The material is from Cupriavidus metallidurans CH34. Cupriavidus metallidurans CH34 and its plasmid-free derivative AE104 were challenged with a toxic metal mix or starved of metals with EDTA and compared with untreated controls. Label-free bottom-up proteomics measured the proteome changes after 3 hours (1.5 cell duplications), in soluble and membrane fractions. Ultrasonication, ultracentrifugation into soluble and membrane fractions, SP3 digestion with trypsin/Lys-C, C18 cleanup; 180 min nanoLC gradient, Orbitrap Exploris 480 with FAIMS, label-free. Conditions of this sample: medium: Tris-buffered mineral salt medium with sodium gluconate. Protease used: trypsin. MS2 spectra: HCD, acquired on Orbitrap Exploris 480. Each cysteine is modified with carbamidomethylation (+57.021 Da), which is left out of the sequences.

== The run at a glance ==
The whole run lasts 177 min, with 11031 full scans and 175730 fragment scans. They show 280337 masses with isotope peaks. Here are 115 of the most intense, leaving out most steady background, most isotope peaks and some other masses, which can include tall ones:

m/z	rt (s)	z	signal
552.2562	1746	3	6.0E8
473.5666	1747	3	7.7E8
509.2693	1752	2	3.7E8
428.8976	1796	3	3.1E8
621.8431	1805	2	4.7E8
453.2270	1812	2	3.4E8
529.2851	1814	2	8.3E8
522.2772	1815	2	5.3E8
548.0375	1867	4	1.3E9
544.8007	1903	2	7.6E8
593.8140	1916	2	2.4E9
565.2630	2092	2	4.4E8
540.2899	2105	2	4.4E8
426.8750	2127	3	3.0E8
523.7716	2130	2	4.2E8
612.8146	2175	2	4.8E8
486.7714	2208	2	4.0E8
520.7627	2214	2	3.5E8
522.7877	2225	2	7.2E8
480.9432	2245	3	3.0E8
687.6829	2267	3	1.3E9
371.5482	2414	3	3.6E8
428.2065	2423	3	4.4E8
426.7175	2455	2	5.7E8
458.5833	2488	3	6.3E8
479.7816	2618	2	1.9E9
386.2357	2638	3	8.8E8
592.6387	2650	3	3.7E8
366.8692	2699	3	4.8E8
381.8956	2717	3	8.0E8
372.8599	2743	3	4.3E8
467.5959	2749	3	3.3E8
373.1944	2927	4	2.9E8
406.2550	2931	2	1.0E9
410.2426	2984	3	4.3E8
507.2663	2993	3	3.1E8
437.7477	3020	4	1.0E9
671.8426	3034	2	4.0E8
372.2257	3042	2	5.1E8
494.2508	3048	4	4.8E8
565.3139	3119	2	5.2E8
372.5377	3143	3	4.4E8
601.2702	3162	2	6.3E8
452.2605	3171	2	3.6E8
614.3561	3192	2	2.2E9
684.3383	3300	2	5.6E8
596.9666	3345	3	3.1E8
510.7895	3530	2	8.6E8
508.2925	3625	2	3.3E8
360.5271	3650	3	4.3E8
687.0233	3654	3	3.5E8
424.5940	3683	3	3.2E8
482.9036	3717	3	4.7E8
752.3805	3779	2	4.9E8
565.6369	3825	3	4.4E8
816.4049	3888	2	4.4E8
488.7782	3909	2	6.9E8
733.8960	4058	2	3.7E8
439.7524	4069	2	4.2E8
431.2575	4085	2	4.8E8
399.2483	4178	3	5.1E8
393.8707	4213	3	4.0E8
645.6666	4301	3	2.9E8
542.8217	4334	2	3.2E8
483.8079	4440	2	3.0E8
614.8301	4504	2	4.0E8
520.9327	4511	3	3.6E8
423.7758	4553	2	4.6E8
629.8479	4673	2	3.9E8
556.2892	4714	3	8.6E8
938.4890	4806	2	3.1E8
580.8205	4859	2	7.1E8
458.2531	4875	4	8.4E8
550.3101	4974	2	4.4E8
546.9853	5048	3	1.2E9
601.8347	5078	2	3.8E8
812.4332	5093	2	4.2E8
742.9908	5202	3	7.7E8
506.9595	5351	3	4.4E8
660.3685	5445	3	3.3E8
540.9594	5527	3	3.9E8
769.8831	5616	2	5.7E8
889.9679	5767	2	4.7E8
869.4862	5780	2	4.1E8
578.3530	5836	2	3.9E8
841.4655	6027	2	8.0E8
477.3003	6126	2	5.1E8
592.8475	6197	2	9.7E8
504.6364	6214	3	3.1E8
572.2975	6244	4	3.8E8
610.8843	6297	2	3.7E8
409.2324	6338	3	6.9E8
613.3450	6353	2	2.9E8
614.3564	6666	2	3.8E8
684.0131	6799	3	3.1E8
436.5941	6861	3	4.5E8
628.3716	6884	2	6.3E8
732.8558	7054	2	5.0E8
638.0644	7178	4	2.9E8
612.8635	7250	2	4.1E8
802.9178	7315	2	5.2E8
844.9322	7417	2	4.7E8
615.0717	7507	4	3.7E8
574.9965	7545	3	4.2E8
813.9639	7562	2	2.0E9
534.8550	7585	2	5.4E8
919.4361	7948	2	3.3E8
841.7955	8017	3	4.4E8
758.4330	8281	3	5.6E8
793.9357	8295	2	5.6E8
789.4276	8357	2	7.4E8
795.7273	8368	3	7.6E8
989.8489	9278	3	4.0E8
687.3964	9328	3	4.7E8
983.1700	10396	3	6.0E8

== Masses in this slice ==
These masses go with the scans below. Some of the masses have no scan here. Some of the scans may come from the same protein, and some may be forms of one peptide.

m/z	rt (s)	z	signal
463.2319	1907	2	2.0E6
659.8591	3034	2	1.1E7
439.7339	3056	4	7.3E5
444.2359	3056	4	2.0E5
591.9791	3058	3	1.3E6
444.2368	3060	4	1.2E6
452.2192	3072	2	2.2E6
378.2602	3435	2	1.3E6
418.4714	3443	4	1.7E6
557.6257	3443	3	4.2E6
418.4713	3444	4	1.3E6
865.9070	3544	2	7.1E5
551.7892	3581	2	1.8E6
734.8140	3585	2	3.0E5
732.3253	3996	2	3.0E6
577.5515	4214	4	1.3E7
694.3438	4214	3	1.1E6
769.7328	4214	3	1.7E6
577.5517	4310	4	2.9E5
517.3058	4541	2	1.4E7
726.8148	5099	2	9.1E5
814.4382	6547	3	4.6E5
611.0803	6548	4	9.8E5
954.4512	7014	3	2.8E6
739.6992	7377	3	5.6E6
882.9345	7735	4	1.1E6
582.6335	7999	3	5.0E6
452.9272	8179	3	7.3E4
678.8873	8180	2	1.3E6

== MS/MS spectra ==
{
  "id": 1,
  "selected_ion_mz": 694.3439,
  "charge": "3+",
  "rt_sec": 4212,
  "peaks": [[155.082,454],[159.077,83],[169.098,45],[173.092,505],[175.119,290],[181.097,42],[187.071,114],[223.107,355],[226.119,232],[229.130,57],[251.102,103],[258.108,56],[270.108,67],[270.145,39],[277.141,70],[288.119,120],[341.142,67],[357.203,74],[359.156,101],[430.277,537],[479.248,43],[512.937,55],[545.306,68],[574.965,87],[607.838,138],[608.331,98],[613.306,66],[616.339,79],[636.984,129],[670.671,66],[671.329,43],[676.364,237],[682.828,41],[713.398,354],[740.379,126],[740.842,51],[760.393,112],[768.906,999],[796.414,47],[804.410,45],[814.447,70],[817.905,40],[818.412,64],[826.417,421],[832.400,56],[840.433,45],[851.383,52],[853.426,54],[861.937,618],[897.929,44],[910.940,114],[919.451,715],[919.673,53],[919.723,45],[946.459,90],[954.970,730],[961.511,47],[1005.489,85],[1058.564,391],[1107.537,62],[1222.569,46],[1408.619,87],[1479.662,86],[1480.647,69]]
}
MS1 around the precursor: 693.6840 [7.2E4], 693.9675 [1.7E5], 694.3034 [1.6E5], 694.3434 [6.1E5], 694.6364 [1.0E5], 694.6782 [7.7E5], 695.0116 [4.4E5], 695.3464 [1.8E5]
Putative peptide: ATADADGQHRPFTPADALAR
Probability: 99%
Source protein: Metallophosphoesterase (Rmet_0638, Q1LQQ2)
Peak labels: 155.082 [b2-H2O], 159.077 [int AD-CO], 169.098 [int PA], 173.092 [b2], 175.119 [y1], 187.071 [int AD], 226.119 [b3-H2O], 229.130 [y2-NH3], 258.108 [int ADA], 270.108 [int TAD-H2O], 270.145 [int TPA], 288.119 [int TAD], 341.142 [b4-H2O], 357.203 [y7 2+], 359.156 [b4], 430.277 [y4], 479.248 [int GQHR], 545.306 [y5], 607.838 [y11 2+], 613.306 [y17 3+], 616.339 [y6], 636.984 [y18 3+], 676.364 [y12 2+], 713.398 [y7], 760.393 [y14-NH3 2+], 768.906 [y14 2+], 814.447 [y8], 817.905 [y15-NH3 2+], 818.412 [y15-NH3 2+ iso1], 826.417 [y15 2+], 853.426 [y16-NH3 2+], 861.937 [y16 2+], 910.940 [y17-NH3 2+], 919.451 [y17 2+], 946.459 [y18-NH3 2+], 954.970 [y18 2+], 961.511 [y9], 1005.489 [y19 2+], 1058.564 [y10]

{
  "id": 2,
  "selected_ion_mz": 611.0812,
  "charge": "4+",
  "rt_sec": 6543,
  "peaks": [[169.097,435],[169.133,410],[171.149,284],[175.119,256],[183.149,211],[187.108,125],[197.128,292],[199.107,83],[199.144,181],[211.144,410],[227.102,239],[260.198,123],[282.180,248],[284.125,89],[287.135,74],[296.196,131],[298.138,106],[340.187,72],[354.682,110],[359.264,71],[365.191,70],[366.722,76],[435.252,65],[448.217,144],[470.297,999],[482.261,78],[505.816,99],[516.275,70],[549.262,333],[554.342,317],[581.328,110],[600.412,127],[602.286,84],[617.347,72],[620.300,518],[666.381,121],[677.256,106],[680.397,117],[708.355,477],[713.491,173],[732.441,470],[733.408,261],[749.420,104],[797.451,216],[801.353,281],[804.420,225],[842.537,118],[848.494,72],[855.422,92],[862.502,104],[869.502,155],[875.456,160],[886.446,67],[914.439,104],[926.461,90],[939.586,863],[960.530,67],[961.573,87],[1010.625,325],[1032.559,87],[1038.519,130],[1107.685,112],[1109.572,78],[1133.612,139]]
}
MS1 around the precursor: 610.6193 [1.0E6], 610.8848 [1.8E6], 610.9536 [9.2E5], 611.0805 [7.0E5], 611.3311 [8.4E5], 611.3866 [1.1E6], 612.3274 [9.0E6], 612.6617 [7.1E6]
Putative peptide: GAVHSYEGIPVVVTYHPAYLLR
Probability: 90%
Source protein: Type-4 uracil-DNA glycosylase (Rmet_1397, Q1LNJ6)
Peak labels: 175.119 [y1], 365.191 [b4], 366.722 [y6 2+], 435.252 [y7 2+], 666.381 [y11 2+], 732.441 [y6], 801.353 [b8], 855.422 [b16 2+], 869.502 [y7], 886.446 [a9], 914.439 [b9], 1032.559 [y8], 1133.612 [y9]
Probably mixed in: IPAPELGAIVIK (2+), giving 211.144 [b2], 260.198 [y2], 282.180 [b3], 359.264 [y3], 600.412 [y6], 713.491 [y7], 749.420 [b8], 842.537 [y8], 862.502 [b9], 939.586 [y9], 961.573 [b10], 1010.625 [y10]

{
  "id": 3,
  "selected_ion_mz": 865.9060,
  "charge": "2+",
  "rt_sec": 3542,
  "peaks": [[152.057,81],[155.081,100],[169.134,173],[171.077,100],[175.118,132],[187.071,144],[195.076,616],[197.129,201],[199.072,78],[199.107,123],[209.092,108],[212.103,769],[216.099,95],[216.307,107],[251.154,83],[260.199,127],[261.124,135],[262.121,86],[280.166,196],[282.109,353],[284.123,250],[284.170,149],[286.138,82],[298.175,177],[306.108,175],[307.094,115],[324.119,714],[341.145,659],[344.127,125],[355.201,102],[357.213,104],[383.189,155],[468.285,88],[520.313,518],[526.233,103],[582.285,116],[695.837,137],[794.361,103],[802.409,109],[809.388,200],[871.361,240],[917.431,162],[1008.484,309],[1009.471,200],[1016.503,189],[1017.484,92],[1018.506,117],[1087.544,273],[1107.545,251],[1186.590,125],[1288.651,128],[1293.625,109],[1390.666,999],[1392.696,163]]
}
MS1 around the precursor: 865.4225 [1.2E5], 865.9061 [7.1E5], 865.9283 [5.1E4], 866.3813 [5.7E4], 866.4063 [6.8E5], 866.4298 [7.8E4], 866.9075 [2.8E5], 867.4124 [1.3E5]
Putative peptide: NPEPGEVAQCEPYLK
Probability: 99%
Source protein: Type-4 uracil-DNA glycosylase (Rmet_1397, Q1LNJ6)
Peak labels: 155.081 [int PG], 187.071 [int GE], 195.076 [b2-NH3], 212.103 [b2], 260.199 [y2], 261.124 [int PY], 284.123 [int EPG], 286.138 [int GEV], 324.119 [b3-NH3], 341.145 [b3], 383.189 [int PGEV], 520.313 [y4], 582.285 [int PGEVAQ], 695.837 [y12 2+], 794.361 [b8], 809.388 [y6], 1008.484 [y8], 1107.545 [y9], 1293.625 [y11], 1390.666 [y12]

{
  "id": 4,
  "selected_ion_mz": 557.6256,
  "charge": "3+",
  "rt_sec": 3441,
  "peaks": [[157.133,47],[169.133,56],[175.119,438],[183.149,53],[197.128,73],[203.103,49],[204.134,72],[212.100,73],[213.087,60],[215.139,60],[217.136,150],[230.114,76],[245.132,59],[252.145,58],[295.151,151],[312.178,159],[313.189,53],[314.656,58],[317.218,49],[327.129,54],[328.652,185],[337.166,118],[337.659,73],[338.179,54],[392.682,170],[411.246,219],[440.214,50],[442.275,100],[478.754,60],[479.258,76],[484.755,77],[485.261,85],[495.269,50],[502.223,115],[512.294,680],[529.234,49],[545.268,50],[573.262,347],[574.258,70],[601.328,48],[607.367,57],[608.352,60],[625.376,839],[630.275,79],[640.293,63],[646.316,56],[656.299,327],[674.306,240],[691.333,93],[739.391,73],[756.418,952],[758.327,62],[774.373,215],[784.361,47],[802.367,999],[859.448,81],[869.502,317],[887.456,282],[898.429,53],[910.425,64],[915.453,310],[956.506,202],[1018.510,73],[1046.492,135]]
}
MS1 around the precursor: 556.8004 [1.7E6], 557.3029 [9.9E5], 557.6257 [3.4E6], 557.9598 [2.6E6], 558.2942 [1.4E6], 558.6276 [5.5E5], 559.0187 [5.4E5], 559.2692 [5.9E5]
Putative peptide: DRETATQIMLTVHR
Probability: 99%
Source protein: ATP-dependent Clp protease adapter protein ClpS (clpS, Q1LJB0)
Peak labels: 175.119 [y1], 197.128 [int LT-H2O], 212.100 [int TQ-H2O], 215.139 [int LT], 217.136 [int IM-CO], 230.114 [int TQ], 245.132 [int IM], 295.151 [y2-NH3], 312.178 [y2], 313.189 [y5 2+], 328.652 [b6-H2O 2+], 337.659 [b6 2+], 338.179 [int TVH], 392.682 [b7-H2O 2+], 411.246 [y3], 495.269 [y4-NH3], 502.223 [b4], 512.294 [y4], 545.268 [a5], 573.262 [b5], 607.367 [y5-H2O], 608.352 [y5-NH3], 625.376 [y5], 646.316 [a6], 656.299 [b6-H2O], 674.306 [b6], 739.391 [y6-NH3], 756.418 [y6], 774.373 [a7], 784.361 [b7-H2O], 802.367 [b7], 869.502 [y7], 887.456 [a8], 898.429 [b8-NH3], 915.453 [b8], 1046.492 [b9]

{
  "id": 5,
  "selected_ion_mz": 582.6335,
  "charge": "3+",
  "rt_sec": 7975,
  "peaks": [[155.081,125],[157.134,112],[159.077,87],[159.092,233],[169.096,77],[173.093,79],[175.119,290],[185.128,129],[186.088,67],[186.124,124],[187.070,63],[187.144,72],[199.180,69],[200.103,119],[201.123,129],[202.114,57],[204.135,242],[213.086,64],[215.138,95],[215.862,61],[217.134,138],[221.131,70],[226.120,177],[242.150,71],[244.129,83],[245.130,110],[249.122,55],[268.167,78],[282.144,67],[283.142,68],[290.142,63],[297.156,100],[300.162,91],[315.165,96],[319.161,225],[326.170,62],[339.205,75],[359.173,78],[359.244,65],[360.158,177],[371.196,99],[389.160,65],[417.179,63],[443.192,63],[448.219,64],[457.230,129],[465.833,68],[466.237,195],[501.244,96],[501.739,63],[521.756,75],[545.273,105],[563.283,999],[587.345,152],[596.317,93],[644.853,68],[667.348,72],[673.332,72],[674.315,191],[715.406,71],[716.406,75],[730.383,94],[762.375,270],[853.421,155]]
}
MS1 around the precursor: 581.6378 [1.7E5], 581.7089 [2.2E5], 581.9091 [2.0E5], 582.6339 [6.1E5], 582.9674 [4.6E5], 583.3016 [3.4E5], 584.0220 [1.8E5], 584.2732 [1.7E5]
Putative peptide: AATAWLADALAQPFDGK
Probability: 99%
Source protein: Metallophosphoesterase (Rmet_0638, Q1LQQ2)
Peak labels: 155.081 [int AT-H2O], 157.134 [int LA-CO], 159.077 [int AD-CO], 159.092 [imm. W], 173.093 [int AT], 185.128 [int LA], 186.124 [y2-H2O], 187.070 [int AD], 200.103 [int AQ], 204.135 [y2], 217.134 [int PF-CO], 226.120 [b3-H2O], 244.129 [b3], 245.130 [int PF], 282.144 [y5 2+], 297.156 [b4-H2O], 315.165 [b4], 319.161 [y3], 359.173 [int TAW], 360.158 [int PFD], 371.196 [int LADA], 417.179 [int PFDG], 448.219 [y4-H2O], 501.244 [b5], 545.273 [y5-H2O], 563.283 [y5], 596.317 [b6-H2O], 667.348 [b7-H2O], 673.332 [y6-H2O], 674.315 [y6-NH3], 762.375 [y7], 853.421 [b9-H2O]

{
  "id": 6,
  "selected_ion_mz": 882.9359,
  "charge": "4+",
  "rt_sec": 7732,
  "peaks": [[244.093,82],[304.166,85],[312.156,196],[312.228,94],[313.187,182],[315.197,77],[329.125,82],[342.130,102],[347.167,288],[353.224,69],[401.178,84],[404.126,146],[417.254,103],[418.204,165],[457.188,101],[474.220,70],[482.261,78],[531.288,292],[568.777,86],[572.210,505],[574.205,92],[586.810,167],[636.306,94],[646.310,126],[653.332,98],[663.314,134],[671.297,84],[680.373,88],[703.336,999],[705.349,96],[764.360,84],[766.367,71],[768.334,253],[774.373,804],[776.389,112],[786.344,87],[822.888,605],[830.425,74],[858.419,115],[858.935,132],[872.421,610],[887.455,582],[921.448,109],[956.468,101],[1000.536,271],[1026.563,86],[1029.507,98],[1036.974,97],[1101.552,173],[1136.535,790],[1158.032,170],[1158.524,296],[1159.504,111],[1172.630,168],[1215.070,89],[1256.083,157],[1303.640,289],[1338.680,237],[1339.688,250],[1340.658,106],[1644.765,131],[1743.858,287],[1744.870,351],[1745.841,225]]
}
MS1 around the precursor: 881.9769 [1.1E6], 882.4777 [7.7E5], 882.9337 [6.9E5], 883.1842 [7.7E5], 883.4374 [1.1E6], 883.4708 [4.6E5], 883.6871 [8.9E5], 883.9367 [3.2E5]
Putative peptide: ILSDLHIEHNMPEDVPACGADLTILAGDIAN[+0.9840]GR
Probability: 85%
Not ruled out: none of these (prob. 15%)
Source protein: Metallophosphoesterase (Rmet_0638, Q1LQQ2)
Peak labels: 244.093 [int GAD], 312.156 [int DVP], 329.125 [int PAC], 342.130 [int PED], 347.167 [y3], 401.178 [y4-NH3], 404.126 [int CGAD], 418.204 [y4], 457.188 [int PACGA], 531.288 [y5], 572.210 [int PACGAD], 586.810 [b10 2+], 646.310 [y6], 703.336 [y7], 774.373 [y8], 822.888 [b14 2+], 872.421 [b15 2+], 887.455 [y9], 956.468 [b17 2+], 1000.536 [y10], 1158.032 [b21 2+], 1158.524 [b21 2+ iso1], 1256.083 [b23-H2O 2+], 1303.640 [b11], 1644.765 [b14]

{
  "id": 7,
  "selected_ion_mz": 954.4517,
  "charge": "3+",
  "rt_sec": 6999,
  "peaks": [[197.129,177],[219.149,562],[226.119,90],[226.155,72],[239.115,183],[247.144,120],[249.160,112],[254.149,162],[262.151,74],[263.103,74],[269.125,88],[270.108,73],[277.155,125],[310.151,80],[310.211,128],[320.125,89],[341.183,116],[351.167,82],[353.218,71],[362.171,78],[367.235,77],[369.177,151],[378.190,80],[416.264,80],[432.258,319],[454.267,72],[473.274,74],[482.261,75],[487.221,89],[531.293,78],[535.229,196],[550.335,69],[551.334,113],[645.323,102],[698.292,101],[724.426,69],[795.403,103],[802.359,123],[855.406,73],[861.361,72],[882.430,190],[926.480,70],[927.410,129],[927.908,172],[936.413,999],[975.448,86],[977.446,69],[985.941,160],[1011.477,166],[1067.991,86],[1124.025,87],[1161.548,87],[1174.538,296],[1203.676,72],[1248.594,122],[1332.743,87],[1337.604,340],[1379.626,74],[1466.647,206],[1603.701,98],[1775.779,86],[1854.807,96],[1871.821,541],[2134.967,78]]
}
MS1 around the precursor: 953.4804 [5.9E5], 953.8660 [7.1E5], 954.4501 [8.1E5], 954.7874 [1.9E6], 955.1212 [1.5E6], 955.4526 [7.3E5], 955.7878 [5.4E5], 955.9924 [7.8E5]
Putative peptide: VFDGPVLYVPGNHEYYESTFDAVSR
Probability: 99%
Source protein: Metallophosphoesterase (Rmet_0638, Q1LQQ2)
Peak labels: 197.129 [int PV], 219.149 [a2], 247.144 [b2], 249.160 [int LY-CO], 254.149 [int GPV], 262.151 [y2], 263.103 [int FD], 269.125 [int PGN], 270.108 [int DGP], 277.155 [int LY], 310.211 [int PVL], 320.125 [int FDG], 362.171 [b3], 367.235 [int GPVL], 369.177 [int DGPV], 432.258 [y4], 473.274 [int PVLY], 535.229 [int PGNHE], 698.292 [int PGNHEY], 795.403 [y7], 802.359 [y13 2+], 882.430 [y8], 927.410 [y16-H2O 2+], 927.908 [y16-NH3 2+], 936.413 [y16 2+], 977.446 [y17-NH3 2+], 985.941 [y17 2+], 1011.477 [y9], 1124.025 [y19 2+], 1174.538 [y10], 1337.604 [y11], 1466.647 [y12], 1603.701 [y13], 1854.807 [y16-NH3], 1871.821 [y16]

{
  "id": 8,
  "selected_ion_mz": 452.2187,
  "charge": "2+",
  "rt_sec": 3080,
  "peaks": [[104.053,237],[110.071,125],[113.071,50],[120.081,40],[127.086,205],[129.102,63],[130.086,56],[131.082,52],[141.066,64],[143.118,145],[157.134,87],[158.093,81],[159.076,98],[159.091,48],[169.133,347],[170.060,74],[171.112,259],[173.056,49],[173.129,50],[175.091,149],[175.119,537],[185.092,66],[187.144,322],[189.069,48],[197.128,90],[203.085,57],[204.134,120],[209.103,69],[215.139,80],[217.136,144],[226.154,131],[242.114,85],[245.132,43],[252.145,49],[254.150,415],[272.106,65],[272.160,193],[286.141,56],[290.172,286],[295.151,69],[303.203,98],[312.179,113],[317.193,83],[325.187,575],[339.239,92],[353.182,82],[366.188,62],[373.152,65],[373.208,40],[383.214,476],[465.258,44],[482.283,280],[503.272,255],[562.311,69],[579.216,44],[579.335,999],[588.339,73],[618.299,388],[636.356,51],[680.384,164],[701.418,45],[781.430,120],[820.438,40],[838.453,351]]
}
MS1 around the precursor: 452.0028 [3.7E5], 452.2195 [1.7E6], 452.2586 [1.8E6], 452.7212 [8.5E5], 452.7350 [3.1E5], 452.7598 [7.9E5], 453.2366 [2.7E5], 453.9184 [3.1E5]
Putative peptide: DGIDWAAR
Probability: 85%
Not ruled out: none of these (prob. 15%)
Source protein: Metallophosphoesterase (Rmet_0638, Q1LQQ2)
Peak labels: 158.093 [y1-NH3], 159.091 [imm. W], 173.056 [b2], 175.119 [y1], 286.141 [b3], 317.193 [y3], 503.272 [y4], 618.299 [y5]

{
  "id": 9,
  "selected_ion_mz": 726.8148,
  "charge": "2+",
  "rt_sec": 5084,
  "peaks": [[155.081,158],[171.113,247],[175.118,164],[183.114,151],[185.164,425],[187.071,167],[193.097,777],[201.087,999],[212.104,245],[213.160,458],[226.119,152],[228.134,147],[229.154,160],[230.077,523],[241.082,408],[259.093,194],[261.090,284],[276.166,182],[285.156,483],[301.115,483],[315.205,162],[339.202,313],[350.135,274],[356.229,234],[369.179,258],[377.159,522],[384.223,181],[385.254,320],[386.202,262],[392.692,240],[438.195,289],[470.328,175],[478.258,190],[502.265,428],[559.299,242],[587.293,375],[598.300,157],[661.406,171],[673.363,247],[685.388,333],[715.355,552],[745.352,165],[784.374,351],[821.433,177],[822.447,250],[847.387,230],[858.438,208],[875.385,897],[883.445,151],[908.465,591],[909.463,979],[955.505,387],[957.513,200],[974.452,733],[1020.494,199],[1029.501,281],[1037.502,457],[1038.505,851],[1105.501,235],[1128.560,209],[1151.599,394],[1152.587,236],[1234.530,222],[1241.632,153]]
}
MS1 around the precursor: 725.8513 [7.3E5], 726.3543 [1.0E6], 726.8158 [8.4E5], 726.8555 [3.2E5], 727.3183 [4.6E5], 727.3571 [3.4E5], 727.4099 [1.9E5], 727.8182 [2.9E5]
Putative peptide: [-17.0265]-QAGHPLQCVMEEA
Probability: 99%
Source protein: ATP-dependent Clp protease adapter protein ClpS (clpS, Q1LJB0)
Peak labels: 155.081 [a2], 201.087 [y2-H2O], 212.104 [a3], 339.202 [int PLQ], 377.159 [b4], 438.195 [b8 2+], 559.299 [a6], 587.293 [b6], 598.300 [int PLQCV], 715.355 [b7], 847.387 [a8], 875.385 [b8], 974.452 [b9], 1105.501 [b10], 1234.530 [b11]

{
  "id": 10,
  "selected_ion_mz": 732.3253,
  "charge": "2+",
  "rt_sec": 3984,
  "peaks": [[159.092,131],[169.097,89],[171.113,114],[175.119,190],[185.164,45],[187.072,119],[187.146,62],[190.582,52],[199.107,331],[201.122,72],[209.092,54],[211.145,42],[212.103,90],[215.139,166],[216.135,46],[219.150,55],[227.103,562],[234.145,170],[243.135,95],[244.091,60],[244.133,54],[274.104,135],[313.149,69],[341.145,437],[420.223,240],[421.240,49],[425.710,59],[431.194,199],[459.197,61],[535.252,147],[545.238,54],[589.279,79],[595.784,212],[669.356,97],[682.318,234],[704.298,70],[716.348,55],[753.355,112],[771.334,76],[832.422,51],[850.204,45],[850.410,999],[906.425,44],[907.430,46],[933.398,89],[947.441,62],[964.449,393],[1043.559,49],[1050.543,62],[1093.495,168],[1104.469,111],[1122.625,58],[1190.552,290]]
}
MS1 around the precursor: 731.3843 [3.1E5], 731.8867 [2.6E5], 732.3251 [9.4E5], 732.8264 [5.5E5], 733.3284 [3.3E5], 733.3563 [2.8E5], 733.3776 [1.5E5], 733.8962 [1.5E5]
Putative peptide: SGEPENPAFDWSK
Probability: 99%
Source protein: Metallophosphoesterase (Rmet_0638, Q1LQQ2)
Peak labels: 159.092 [imm. W], 169.097 [int PA], 187.072 [int GE], 199.107 [int EP-CO], 209.092 [int EP-H2O], 212.103 [int NP], 216.135 [y2-H2O], 227.103 [int EP], 234.145 [y2], 244.091 [int EN], 274.104 [b3], 341.145 [int PEN], 420.223 [y3], 425.710 [y7 2+], 431.194 [int PAFD], 535.252 [y4], 595.784 [y10 2+], 682.318 [y5], 753.355 [y6], 850.410 [y7], 947.441 [y8-NH3], 964.449 [y8], 1093.495 [y9], 1190.552 [y10]

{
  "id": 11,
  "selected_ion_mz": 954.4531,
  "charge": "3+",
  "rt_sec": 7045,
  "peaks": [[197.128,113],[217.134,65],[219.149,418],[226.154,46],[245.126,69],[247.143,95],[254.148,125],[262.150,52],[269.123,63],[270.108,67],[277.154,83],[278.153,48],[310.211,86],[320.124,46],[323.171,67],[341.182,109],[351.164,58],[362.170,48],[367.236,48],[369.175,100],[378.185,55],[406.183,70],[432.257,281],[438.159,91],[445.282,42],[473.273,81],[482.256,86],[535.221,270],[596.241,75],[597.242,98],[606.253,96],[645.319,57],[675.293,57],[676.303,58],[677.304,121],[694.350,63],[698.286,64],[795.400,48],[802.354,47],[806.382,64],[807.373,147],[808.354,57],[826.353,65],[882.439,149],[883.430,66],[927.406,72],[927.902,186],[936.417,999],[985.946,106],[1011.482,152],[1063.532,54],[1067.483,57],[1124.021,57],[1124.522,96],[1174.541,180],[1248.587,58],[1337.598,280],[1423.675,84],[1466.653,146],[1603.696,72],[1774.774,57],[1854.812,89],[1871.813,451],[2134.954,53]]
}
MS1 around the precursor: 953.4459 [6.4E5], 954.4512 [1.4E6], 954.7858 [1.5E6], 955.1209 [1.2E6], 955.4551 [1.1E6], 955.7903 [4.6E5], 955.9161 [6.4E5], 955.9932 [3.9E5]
Same precursor as scan 7. The peaks in common include that scan's y11, y12, y13, y13 2+, y16, y16 2+, y17 2+ and y19 2+.
Putative peptide: VFDGPVLYVPGNHEYYESTFDAVSR
Probability: 99%
Source protein: Metallophosphoesterase (Rmet_0638, Q1LQQ2)
Peak labels: 197.128 [int PV], 219.149 [a2], 245.126 [y2-NH3], 247.143 [b2], 254.148 [int GPV], 262.150 [y2], 269.123 [int PGN], 270.108 [int DGP], 277.154 [int LY], 310.211 [int PVL], 320.124 [int FDG], 362.170 [b3], 367.236 [int GPVL], 369.175 [int DGPV], 406.183 [int PGNH], 432.257 [y4], 473.273 [int PVLY], 694.350 [y6], 698.286 [int PGNHEY], 795.400 [y7], 802.354 [y13 2+], 882.439 [y8], 927.406 [y16-H2O 2+], 927.902 [y16-NH3 2+], 936.417 [y16 2+], 985.946 [y17 2+], 1011.482 [y9], 1067.483 [y18 2+], 1124.021 [y19 2+], 1124.522 [y19 2+ iso1], 1174.541 [y10], 1337.598 [y11], 1466.653 [y12], 1603.696 [y13], 1774.774 [y15], 1854.812 [y16-NH3], 1871.813 [y16]

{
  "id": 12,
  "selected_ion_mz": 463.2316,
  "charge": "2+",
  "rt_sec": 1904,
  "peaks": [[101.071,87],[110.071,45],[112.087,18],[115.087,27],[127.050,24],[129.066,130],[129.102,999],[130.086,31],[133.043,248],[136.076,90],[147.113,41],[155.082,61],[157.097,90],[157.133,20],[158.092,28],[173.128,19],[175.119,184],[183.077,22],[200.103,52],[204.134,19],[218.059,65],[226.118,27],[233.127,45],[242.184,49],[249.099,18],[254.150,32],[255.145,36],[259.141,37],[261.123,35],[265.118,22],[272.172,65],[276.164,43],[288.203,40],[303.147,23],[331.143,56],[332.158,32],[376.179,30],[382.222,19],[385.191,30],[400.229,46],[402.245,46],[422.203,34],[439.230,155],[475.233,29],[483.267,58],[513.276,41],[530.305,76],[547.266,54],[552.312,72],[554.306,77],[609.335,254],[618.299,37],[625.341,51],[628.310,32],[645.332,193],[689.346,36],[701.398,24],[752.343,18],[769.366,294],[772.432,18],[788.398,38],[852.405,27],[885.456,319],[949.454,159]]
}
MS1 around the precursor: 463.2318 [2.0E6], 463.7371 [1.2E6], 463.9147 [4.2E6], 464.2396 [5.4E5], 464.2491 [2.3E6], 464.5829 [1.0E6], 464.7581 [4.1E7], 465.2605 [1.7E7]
Putative peptide: GVCGIYTR
Probability: 99%
Source protein: ATP-dependent Clp protease adapter protein ClpS (clpS, Q1LJB0)
Peak labels: 112.087 [imm. R-NH3], 129.102 [a2], 133.043 [imm. C(cam)], 136.076 [imm. Y], 157.097 [b2], 158.092 [y1-NH3], 175.119 [y1], 218.059 [int CG], 259.141 [y2-NH3], 265.118 [int YT], 276.164 [y2], 331.143 [int CGI], 376.179 [y6-H2O 2+], 385.191 [y6 2+], 422.203 [y3-NH3], 439.230 [y3], 552.312 [y4], 609.335 [y5], 752.343 [y6-NH3], 769.366 [y6]
Probably mixed in: AGALKPYAAM[+15.9949]QPR (3+), giving 129.066 [b2], 200.103 [b3], 272.172 [y2], 400.229 [y3], 547.266 [y4], 618.299 [y5], 701.398 [b7], 772.432 [b8], 852.405 [y7], 949.454 [y8]

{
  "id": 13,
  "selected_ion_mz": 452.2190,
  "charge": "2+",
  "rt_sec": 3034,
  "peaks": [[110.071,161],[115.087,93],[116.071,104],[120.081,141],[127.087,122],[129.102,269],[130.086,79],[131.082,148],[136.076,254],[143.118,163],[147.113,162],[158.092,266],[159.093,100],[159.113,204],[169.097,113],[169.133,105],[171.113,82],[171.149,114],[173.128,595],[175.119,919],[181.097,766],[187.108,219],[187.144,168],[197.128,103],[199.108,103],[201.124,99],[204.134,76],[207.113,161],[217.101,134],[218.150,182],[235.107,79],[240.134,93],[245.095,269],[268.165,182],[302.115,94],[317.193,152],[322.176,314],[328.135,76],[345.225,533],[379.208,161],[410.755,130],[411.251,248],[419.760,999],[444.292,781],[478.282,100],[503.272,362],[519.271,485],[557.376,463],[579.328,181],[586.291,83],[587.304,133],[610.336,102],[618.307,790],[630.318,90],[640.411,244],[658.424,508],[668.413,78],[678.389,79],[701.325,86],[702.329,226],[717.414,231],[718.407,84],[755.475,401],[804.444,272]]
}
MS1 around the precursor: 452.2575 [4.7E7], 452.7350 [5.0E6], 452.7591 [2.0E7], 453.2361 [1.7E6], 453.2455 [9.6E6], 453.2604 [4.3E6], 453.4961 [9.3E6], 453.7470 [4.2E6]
The same precursor as scan 8. The peaks in common include scan 8's y1, y3, y4 and y5.
Putative peptide: DGIDWAAR
Probability: 80%
Not ruled out: none of these (prob. 20%)
Source protein: Metallophosphoesterase (Rmet_0638, Q1LQQ2), if the peptide is right
Peak labels: 158.092 [y1-NH3], 159.093 [imm. W], 175.119 [y1], 317.193 [y3], 503.272 [y4], 618.307 [y5]
Probably mixed in: M[+15.9949]PTIVGIR (2+), giving 245.095 [b2], 345.225 [y3], 444.292 [y4], 557.376 [y5], 658.424 [y6], 755.475 [y7]

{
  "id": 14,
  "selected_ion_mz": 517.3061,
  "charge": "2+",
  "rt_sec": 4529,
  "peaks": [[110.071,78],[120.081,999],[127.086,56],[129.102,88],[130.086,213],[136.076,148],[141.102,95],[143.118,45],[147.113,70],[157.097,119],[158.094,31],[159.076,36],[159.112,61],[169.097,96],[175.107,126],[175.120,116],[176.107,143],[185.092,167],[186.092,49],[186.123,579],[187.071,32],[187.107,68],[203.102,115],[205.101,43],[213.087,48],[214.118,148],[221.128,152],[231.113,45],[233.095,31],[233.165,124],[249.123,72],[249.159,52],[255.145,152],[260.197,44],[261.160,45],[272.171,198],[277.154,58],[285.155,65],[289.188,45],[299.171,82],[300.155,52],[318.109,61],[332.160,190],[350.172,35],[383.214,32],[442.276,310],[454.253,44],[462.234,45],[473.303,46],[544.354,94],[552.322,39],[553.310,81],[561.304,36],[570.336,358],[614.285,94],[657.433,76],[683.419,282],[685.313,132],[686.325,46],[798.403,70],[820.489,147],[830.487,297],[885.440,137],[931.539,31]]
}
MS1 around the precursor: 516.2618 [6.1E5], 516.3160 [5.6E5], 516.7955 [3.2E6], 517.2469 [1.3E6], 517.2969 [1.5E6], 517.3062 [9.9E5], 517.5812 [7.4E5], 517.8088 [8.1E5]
Putative peptide: NVYIANVLK
Probability: 99%
Source protein: Type-4 uracil-DNA glycosylase (Rmet_1397, Q1LNJ6)
Peak labels: 129.102 [y1-H2O], 130.086 [y1-NH3], 136.076 [imm. Y], 147.113 [y1], 186.123 [a2], 214.118 [b2], 260.197 [y2], 285.155 [int ANV], 299.171 [int IAN], 462.234 [int YIAN], 473.303 [y4], 544.354 [y5], 561.304 [b5], 657.433 [y6], 820.489 [y7]
Probably mixed in: TTFLQGIPR (2+), giving 175.120 [y1], 203.102 [b2], 272.171 [y2], 350.172 [b3], 442.276 [y4], 570.336 [y5], 683.419 [y6], 830.487 [y7], 931.539 [y8]

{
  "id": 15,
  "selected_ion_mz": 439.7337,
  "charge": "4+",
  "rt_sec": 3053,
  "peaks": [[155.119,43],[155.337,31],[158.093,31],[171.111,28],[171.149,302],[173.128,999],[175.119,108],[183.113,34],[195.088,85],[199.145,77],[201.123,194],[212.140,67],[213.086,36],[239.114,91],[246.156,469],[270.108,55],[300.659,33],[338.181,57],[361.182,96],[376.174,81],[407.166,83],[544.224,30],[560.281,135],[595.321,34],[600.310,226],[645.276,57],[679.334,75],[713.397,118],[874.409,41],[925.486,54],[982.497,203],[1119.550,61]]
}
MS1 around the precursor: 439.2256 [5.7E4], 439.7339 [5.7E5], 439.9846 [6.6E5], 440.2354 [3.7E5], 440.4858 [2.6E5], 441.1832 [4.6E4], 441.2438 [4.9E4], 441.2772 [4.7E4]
Putative peptide: TVVVTHHGPDLGS[-18.0106]LDAR
Probability: 80%
Not ruled out: TVVVTHHGPDLGSLD[-18.0106]AR (prob. 5%); none of these (prob. 15%)
Source protein: Metallophosphoesterase (Rmet_0638, Q1LQQ2)
Peak labels under the best match: 158.093 [y1-NH3], 171.111 [int LG], 171.149 [int VV-CO], 173.128 [a2], 175.119 [y1], 183.113 [b2-H2O], 195.088 [int HG], 199.145 [int VV], 201.123 [b2], 213.086 [int PD], 239.114 [int TH], 246.156 [y2], 270.108 [int GPD], 300.659 [y6 2+], 338.181 [int VTH], 361.182 [y3], 376.174 [int THH], 407.166 [int HGPD], 560.281 [y11 2+], 600.310 [y6], 679.334 [y13 2+], 713.397 [y7], 982.497 [y10], 1119.550 [y11]

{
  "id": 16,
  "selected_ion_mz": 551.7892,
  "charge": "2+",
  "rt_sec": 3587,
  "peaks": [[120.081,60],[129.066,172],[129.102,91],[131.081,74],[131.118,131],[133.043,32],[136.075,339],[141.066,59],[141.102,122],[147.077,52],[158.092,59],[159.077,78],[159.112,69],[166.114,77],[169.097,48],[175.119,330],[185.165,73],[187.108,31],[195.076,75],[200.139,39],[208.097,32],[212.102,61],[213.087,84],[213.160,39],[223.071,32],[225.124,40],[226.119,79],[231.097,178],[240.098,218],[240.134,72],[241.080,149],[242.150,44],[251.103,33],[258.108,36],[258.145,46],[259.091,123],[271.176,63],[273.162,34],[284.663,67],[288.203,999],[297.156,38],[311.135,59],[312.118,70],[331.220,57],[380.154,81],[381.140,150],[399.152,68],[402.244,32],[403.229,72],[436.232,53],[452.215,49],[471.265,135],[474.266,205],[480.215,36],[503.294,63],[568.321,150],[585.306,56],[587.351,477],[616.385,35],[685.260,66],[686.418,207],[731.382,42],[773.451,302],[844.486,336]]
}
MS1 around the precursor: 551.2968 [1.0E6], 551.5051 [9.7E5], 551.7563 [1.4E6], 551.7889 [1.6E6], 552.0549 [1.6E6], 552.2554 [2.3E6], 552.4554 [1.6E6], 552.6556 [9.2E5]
Putative peptide: not identified
Several fragments fit a peptide of similar m/z: EQASVIADIR (2+), giving 175.119 [y1], 258.108 [b2], 288.203 [y2], 403.229 [y3], 474.266 [y4], 587.351 [y5], 686.418 [y6], 773.451 [y7], 844.486 [y8]

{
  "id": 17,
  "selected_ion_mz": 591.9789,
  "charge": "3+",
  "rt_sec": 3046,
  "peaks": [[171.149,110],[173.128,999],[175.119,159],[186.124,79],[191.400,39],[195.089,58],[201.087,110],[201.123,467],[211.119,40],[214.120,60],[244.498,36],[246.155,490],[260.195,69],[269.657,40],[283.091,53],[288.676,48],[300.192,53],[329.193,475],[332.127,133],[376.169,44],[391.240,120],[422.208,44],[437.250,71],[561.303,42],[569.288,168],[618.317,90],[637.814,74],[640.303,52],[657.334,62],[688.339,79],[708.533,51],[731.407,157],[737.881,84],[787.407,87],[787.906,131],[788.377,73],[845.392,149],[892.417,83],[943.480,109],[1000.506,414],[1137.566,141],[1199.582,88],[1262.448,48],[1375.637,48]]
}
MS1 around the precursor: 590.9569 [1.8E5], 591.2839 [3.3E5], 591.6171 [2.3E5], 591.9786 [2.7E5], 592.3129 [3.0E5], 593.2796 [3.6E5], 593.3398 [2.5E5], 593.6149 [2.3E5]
Putative peptide: TVVVTHHGPDLGSLDAR
Probability: 99%
Source protein: Metallophosphoesterase (Rmet_0638, Q1LQQ2)
Peak labels: 173.128 [a2], 175.119 [y1], 195.089 [int HG], 201.123 [b2], 246.155 [y2], 300.192 [b3], 437.250 [int VVTH], 561.303 [y5], 569.288 [y11 2+], 618.317 [y6], 637.814 [y12 2+], 688.339 [y13 2+], 731.407 [y7], 737.881 [y14 2+], 787.407 [y15 2+], 787.906 [y15 2+ iso1], 943.480 [y9], 1000.506 [y10], 1137.566 [y11]

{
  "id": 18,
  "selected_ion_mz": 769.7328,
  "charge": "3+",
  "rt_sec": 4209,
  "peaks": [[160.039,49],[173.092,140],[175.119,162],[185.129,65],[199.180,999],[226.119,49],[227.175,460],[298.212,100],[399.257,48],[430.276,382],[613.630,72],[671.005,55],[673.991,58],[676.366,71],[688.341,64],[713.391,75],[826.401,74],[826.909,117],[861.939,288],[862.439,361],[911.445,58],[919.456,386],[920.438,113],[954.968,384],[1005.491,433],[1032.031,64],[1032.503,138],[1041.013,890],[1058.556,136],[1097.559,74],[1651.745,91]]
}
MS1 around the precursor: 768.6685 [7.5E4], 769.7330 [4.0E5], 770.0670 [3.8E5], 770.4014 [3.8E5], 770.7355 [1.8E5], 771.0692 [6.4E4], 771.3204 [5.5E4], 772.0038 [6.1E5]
Relative to scan 1, the neutral mass is about 226.17 Da heavier. The two peak together, so the shorter may have broken off the longer in the ion source. The peaks in common include that scan's y4, y7, y10, y12 2+, y16 2+, y17 2+, y18 2+ and y19 2+. Shifted by that mass: scan 1's b2 to 399.257 (b4 here).
Putative peptide: LIATADADGQHRPFTPADALAR
Probability: 99%
Source protein: Metallophosphoesterase (Rmet_0638, Q1LQQ2)
Peak labels: 173.092 [int AT], 175.119 [y1], 185.129 [int IA], 199.180 [a2], 227.175 [b2], 298.212 [b3], 399.257 [b4], 430.276 [y4], 676.366 [y12 2+], 713.391 [y7], 861.939 [y16 2+], 862.439 [y16 2+ iso1], 919.456 [y17 2+], 954.968 [y18 2+], 1005.491 [y19 2+], 1032.503 [y20-NH3 2+], 1041.013 [y20 2+], 1058.556 [y10], 1097.559 [y21 2+]

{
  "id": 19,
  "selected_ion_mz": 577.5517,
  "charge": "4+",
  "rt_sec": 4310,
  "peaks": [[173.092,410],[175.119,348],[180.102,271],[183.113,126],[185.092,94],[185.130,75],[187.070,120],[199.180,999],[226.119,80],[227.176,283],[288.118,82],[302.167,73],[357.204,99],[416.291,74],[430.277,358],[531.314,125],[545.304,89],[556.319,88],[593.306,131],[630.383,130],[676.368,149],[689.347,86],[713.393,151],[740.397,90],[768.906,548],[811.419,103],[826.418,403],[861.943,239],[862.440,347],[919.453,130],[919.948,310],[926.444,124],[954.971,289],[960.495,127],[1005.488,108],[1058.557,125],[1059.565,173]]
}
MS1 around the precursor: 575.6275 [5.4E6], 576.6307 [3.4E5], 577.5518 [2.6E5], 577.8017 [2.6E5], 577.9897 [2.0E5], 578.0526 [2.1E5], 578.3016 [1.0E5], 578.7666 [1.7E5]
The same neutral mass as scan 18, in a different charge state, but 2 min later. Shared peaks include scan 18's y4, y7, y10, y12 2+, y16 2+, y17 2+, y18 2+ and y19 2+.
Putative peptide: LIATADADGQHRPFTPADALAR
Probability: 99%
Source protein: Metallophosphoesterase (Rmet_0638, Q1LQQ2)
Peak labels: 173.092 [int AT], 175.119 [y1], 185.130 [int IA], 187.070 [int AD], 199.180 [a2], 227.176 [b2], 288.118 [int TAD], 357.204 [y7 2+], 430.277 [y4], 545.304 [y5], 676.368 [y12 2+], 713.393 [y7], 740.397 [y13 2+], 768.906 [y14 2+], 826.418 [y15 2+], 861.943 [y16 2+], 862.440 [y16 2+ iso1], 919.453 [y17 2+], 954.971 [y18 2+], 1005.488 [y19 2+], 1058.557 [y10]

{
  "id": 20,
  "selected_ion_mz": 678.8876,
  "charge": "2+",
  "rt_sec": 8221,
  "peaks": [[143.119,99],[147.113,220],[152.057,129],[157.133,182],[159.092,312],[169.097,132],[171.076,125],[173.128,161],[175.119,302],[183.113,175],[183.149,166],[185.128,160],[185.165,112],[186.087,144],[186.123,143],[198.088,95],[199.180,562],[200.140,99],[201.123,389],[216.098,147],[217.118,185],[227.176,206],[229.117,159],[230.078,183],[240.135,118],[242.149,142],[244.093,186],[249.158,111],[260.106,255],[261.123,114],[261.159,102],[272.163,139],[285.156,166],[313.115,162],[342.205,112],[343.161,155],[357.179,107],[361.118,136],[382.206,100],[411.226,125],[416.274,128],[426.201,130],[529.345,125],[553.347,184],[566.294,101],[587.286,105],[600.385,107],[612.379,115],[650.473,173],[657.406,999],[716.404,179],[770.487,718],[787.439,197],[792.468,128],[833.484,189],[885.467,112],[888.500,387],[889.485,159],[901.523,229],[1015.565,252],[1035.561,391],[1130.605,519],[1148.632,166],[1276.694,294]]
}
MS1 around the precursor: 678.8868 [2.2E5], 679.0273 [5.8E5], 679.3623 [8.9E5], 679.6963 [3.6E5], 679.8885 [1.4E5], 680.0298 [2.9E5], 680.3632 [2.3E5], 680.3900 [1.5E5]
Putative peptide: LLDNMLGALGLAR
Probability: 99%
Source protein: Type-4 uracil-DNA glycosylase (Rmet_1397, Q1LNJ6)
Peak labels: 175.119 [y1], 199.180 [a2], 227.176 [b2], 242.149 [int LGA], 342.205 [b3], 343.161 [int LDN], 361.118 [int DNM], 529.345 [y5], 587.286 [b5], 600.385 [y6], 657.406 [y7], 770.487 [y8], 901.523 [y9], 1015.565 [y10], 1130.605 [y11]
Probably mixed in: IDQSIAMGALFTAYHLGVK (3+), giving 147.113 [y1], 229.117 [b2], 357.179 [b3], 553.347 [y5], 888.500 [y8], 1035.561 [y9]

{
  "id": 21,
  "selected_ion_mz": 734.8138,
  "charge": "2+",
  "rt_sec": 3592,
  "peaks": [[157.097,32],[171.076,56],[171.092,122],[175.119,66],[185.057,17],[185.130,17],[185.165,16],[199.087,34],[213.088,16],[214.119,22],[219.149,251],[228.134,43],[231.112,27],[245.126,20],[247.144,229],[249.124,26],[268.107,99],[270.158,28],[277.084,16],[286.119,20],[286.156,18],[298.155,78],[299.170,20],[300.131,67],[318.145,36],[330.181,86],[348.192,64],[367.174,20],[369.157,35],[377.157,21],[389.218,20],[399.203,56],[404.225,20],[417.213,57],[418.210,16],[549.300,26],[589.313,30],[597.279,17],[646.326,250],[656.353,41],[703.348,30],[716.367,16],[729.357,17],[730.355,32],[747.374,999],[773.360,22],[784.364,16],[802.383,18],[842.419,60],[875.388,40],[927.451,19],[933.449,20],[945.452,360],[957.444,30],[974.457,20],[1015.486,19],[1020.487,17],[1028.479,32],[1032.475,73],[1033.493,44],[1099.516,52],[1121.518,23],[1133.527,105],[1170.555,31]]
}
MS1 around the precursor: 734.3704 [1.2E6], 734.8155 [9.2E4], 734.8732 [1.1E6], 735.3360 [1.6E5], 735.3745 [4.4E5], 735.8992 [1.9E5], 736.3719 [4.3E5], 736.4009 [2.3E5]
Relative to scan 9, the neutral mass is about 16.00 Da heavier. Shared peaks include scan 9's b4, b8 and b9.
Putative peptide: [-17.0265]-QAGHPLQCVM[+15.9949]EEA
Probability: 90%
Source protein: ATP-dependent Clp protease adapter protein ClpS (clpS, Q1LJB0)
Peak labels: 377.157 [b4], 875.388 [b8], 957.444 [b9-NH3], 974.457 [b9]
Probably mixed in: GVAAAAADGEPWPTR (2+), giving 157.097 [b2], 175.119 [y1], 228.134 [b3], 299.170 [b4], 656.353 [y5], 842.419 [y7], 1028.479 [y9], 1099.516 [y10], 1170.555 [y11]

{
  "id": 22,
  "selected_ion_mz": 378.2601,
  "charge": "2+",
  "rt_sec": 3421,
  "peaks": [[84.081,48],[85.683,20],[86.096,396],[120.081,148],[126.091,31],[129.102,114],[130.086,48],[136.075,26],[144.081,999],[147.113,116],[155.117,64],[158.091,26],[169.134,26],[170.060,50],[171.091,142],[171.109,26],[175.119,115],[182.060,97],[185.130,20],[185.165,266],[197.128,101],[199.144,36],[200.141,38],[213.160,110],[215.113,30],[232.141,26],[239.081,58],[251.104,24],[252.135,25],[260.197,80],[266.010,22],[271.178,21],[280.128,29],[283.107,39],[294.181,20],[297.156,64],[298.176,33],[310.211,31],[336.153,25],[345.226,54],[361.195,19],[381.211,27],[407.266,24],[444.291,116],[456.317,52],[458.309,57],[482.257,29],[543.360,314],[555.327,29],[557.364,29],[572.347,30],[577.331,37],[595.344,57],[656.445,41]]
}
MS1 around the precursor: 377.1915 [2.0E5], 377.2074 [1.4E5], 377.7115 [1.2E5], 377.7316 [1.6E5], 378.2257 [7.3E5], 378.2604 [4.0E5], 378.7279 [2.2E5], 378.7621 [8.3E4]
Putative peptide: VIVVLGR
Probability: 99%
Source protein: Type-4 uracil-DNA glycosylase (Rmet_1397, Q1LNJ6)
Peak labels: 86.096 [imm. L/I], 158.091 [y1-NH3], 175.119 [y1], 185.165 [a2], 213.160 [b2], 215.113 [y2-NH3], 232.141 [y2], 345.226 [y3], 444.291 [y4], 543.360 [y5], 656.445 [y6]

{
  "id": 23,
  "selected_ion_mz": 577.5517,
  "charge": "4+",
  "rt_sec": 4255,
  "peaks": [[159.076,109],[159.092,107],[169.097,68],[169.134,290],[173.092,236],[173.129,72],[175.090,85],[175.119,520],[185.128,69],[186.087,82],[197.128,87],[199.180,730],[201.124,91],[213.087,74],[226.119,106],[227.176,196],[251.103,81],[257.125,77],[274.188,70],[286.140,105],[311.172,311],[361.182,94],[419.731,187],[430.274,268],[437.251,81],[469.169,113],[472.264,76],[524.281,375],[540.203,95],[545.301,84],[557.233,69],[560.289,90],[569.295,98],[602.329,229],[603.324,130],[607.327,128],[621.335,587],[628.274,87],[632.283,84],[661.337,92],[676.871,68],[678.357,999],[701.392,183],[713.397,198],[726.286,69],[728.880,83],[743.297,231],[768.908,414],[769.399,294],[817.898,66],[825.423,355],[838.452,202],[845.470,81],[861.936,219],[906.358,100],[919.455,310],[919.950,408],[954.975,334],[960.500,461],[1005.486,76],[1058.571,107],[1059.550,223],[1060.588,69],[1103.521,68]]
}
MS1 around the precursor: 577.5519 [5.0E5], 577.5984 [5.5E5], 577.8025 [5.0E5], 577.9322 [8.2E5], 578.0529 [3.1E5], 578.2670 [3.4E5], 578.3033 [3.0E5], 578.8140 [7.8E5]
Same precursor as scan 19. The peaks in common include scan 19's y5, y7, y10, y14 2+, y16 2+, y17 2+, y18 2+ and y19 2+.
Putative peptide: LIATADADGQHRPFTPADALAR
Probability: 99%
Source protein: Metallophosphoesterase (Rmet_0638, Q1LQQ2)
Peak labels: 175.119 [y1], 199.180 [a2], 227.176 [b2], 430.274 [y4], 545.301 [y5], 713.397 [y7], 768.908 [y14 2+], 817.898 [y15-NH3 2+], 861.936 [y16 2+], 919.455 [y17 2+], 919.950 [y17 2+ iso1], 954.975 [y18 2+], 1005.486 [y19 2+], 1058.571 [y10]

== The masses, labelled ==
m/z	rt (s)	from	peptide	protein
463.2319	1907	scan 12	GVCGIYTR	clpS
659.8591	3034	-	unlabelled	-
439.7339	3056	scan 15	TVVVTHHGPDLGS[-18.0106]LDAR (site uncertain)	Metallophosphoesterase (Q1LQQ2)
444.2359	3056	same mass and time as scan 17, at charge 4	TVVVTHHGPDLGSLDAR	Metallophosphoesterase (Q1LQQ2)
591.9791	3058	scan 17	TVVVTHHGPDLGSLDAR	Metallophosphoesterase (Q1LQQ2)
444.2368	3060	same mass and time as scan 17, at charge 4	TVVVTHHGPDLGSLDAR	Metallophosphoesterase (Q1LQQ2)
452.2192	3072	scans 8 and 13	DGIDWAAR	Metallophosphoesterase (Q1LQQ2)
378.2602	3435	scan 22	VIVVLGR	Type-4 uracil-DNA glycosylase (Q1LNJ6)
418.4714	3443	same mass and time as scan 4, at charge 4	DRETATQIMLTVHR	clpS
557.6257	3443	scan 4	DRETATQIMLTVHR	clpS
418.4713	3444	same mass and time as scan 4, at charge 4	DRETATQIMLTVHR	clpS
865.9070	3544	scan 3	NPEPGEVAQCEPYLK	Type-4 uracil-DNA glycosylase (Q1LNJ6)
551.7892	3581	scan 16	unlabelled	-
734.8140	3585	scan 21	[-17.0265]-QAGHPLQCVM[+15.9949]EEA	clpS
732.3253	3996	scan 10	SGEPENPAFDWSK	Metallophosphoesterase (Q1LQQ2)
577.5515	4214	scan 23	LIATADADGQHRPFTPADALAR	Metallophosphoesterase (Q1LQQ2)
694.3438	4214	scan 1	ATADADGQHRPFTPADALAR	Metallophosphoesterase (Q1LQQ2)
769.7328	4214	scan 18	LIATADADGQHRPFTPADALAR	Metallophosphoesterase (Q1LQQ2)
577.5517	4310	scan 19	LIATADADGQHRPFTPADALAR	Metallophosphoesterase (Q1LQQ2)
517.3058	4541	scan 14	NVYIANVLK	Type-4 uracil-DNA glycosylase (Q1LNJ6)
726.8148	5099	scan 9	[-17.0265]-QAGHPLQCVMEEA	clpS
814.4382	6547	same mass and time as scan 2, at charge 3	GAVHSYEGIPVVVTYHPAYLLR	Type-4 uracil-DNA glycosylase (Q1LNJ6)
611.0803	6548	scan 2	GAVHSYEGIPVVVTYHPAYLLR	Type-4 uracil-DNA glycosylase (Q1LNJ6)
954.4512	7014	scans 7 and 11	VFDGPVLYVPGNHEYYESTFDAVSR	Metallophosphoesterase (Q1LQQ2)
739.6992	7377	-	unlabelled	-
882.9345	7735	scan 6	ILSDLHIEHNMPEDVPACGADLTILAGDIAN[+0.9840]GR	Metallophosphoesterase (Q1LQQ2)
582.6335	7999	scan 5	AATAWLADALAQPFDGK	Metallophosphoesterase (Q1LQQ2)
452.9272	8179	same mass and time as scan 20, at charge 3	LLDNMLGALGLAR	Type-4 uracil-DNA glycosylase (Q1LNJ6)
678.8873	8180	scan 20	LLDNMLGALGLAR	Type-4 uracil-DNA glycosylase (Q1LNJ6)

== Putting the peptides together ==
- Scans 1, 5, 6, 7, 8, 10, 11, 15, 17, 18, 19 and 23: 8 peptides of Metallophosphoesterase (Rmet_0638, Q1LQQ2). These scans cover residues 5-70, 135-156, 159-192 and 246-258 of its 262 residues. Scan 13 may belong here too.
- Scans 2, 3, 14, 20 and 22: 5 peptides of Type-4 uracil-DNA glycosylase (Rmet_1397, Q1LNJ6). These scans cover residues 191-203, 206-214, 222-236, 246-252 and 270-291 of its 317 residues.
- Scans 4, 9, 12 and 21: 3 peptides of ATP-dependent Clp protease adapter protein ClpS (clpS, Q1LJB0). These scans cover residues 56-69, 73-80 and 96-108 of its 108 residues.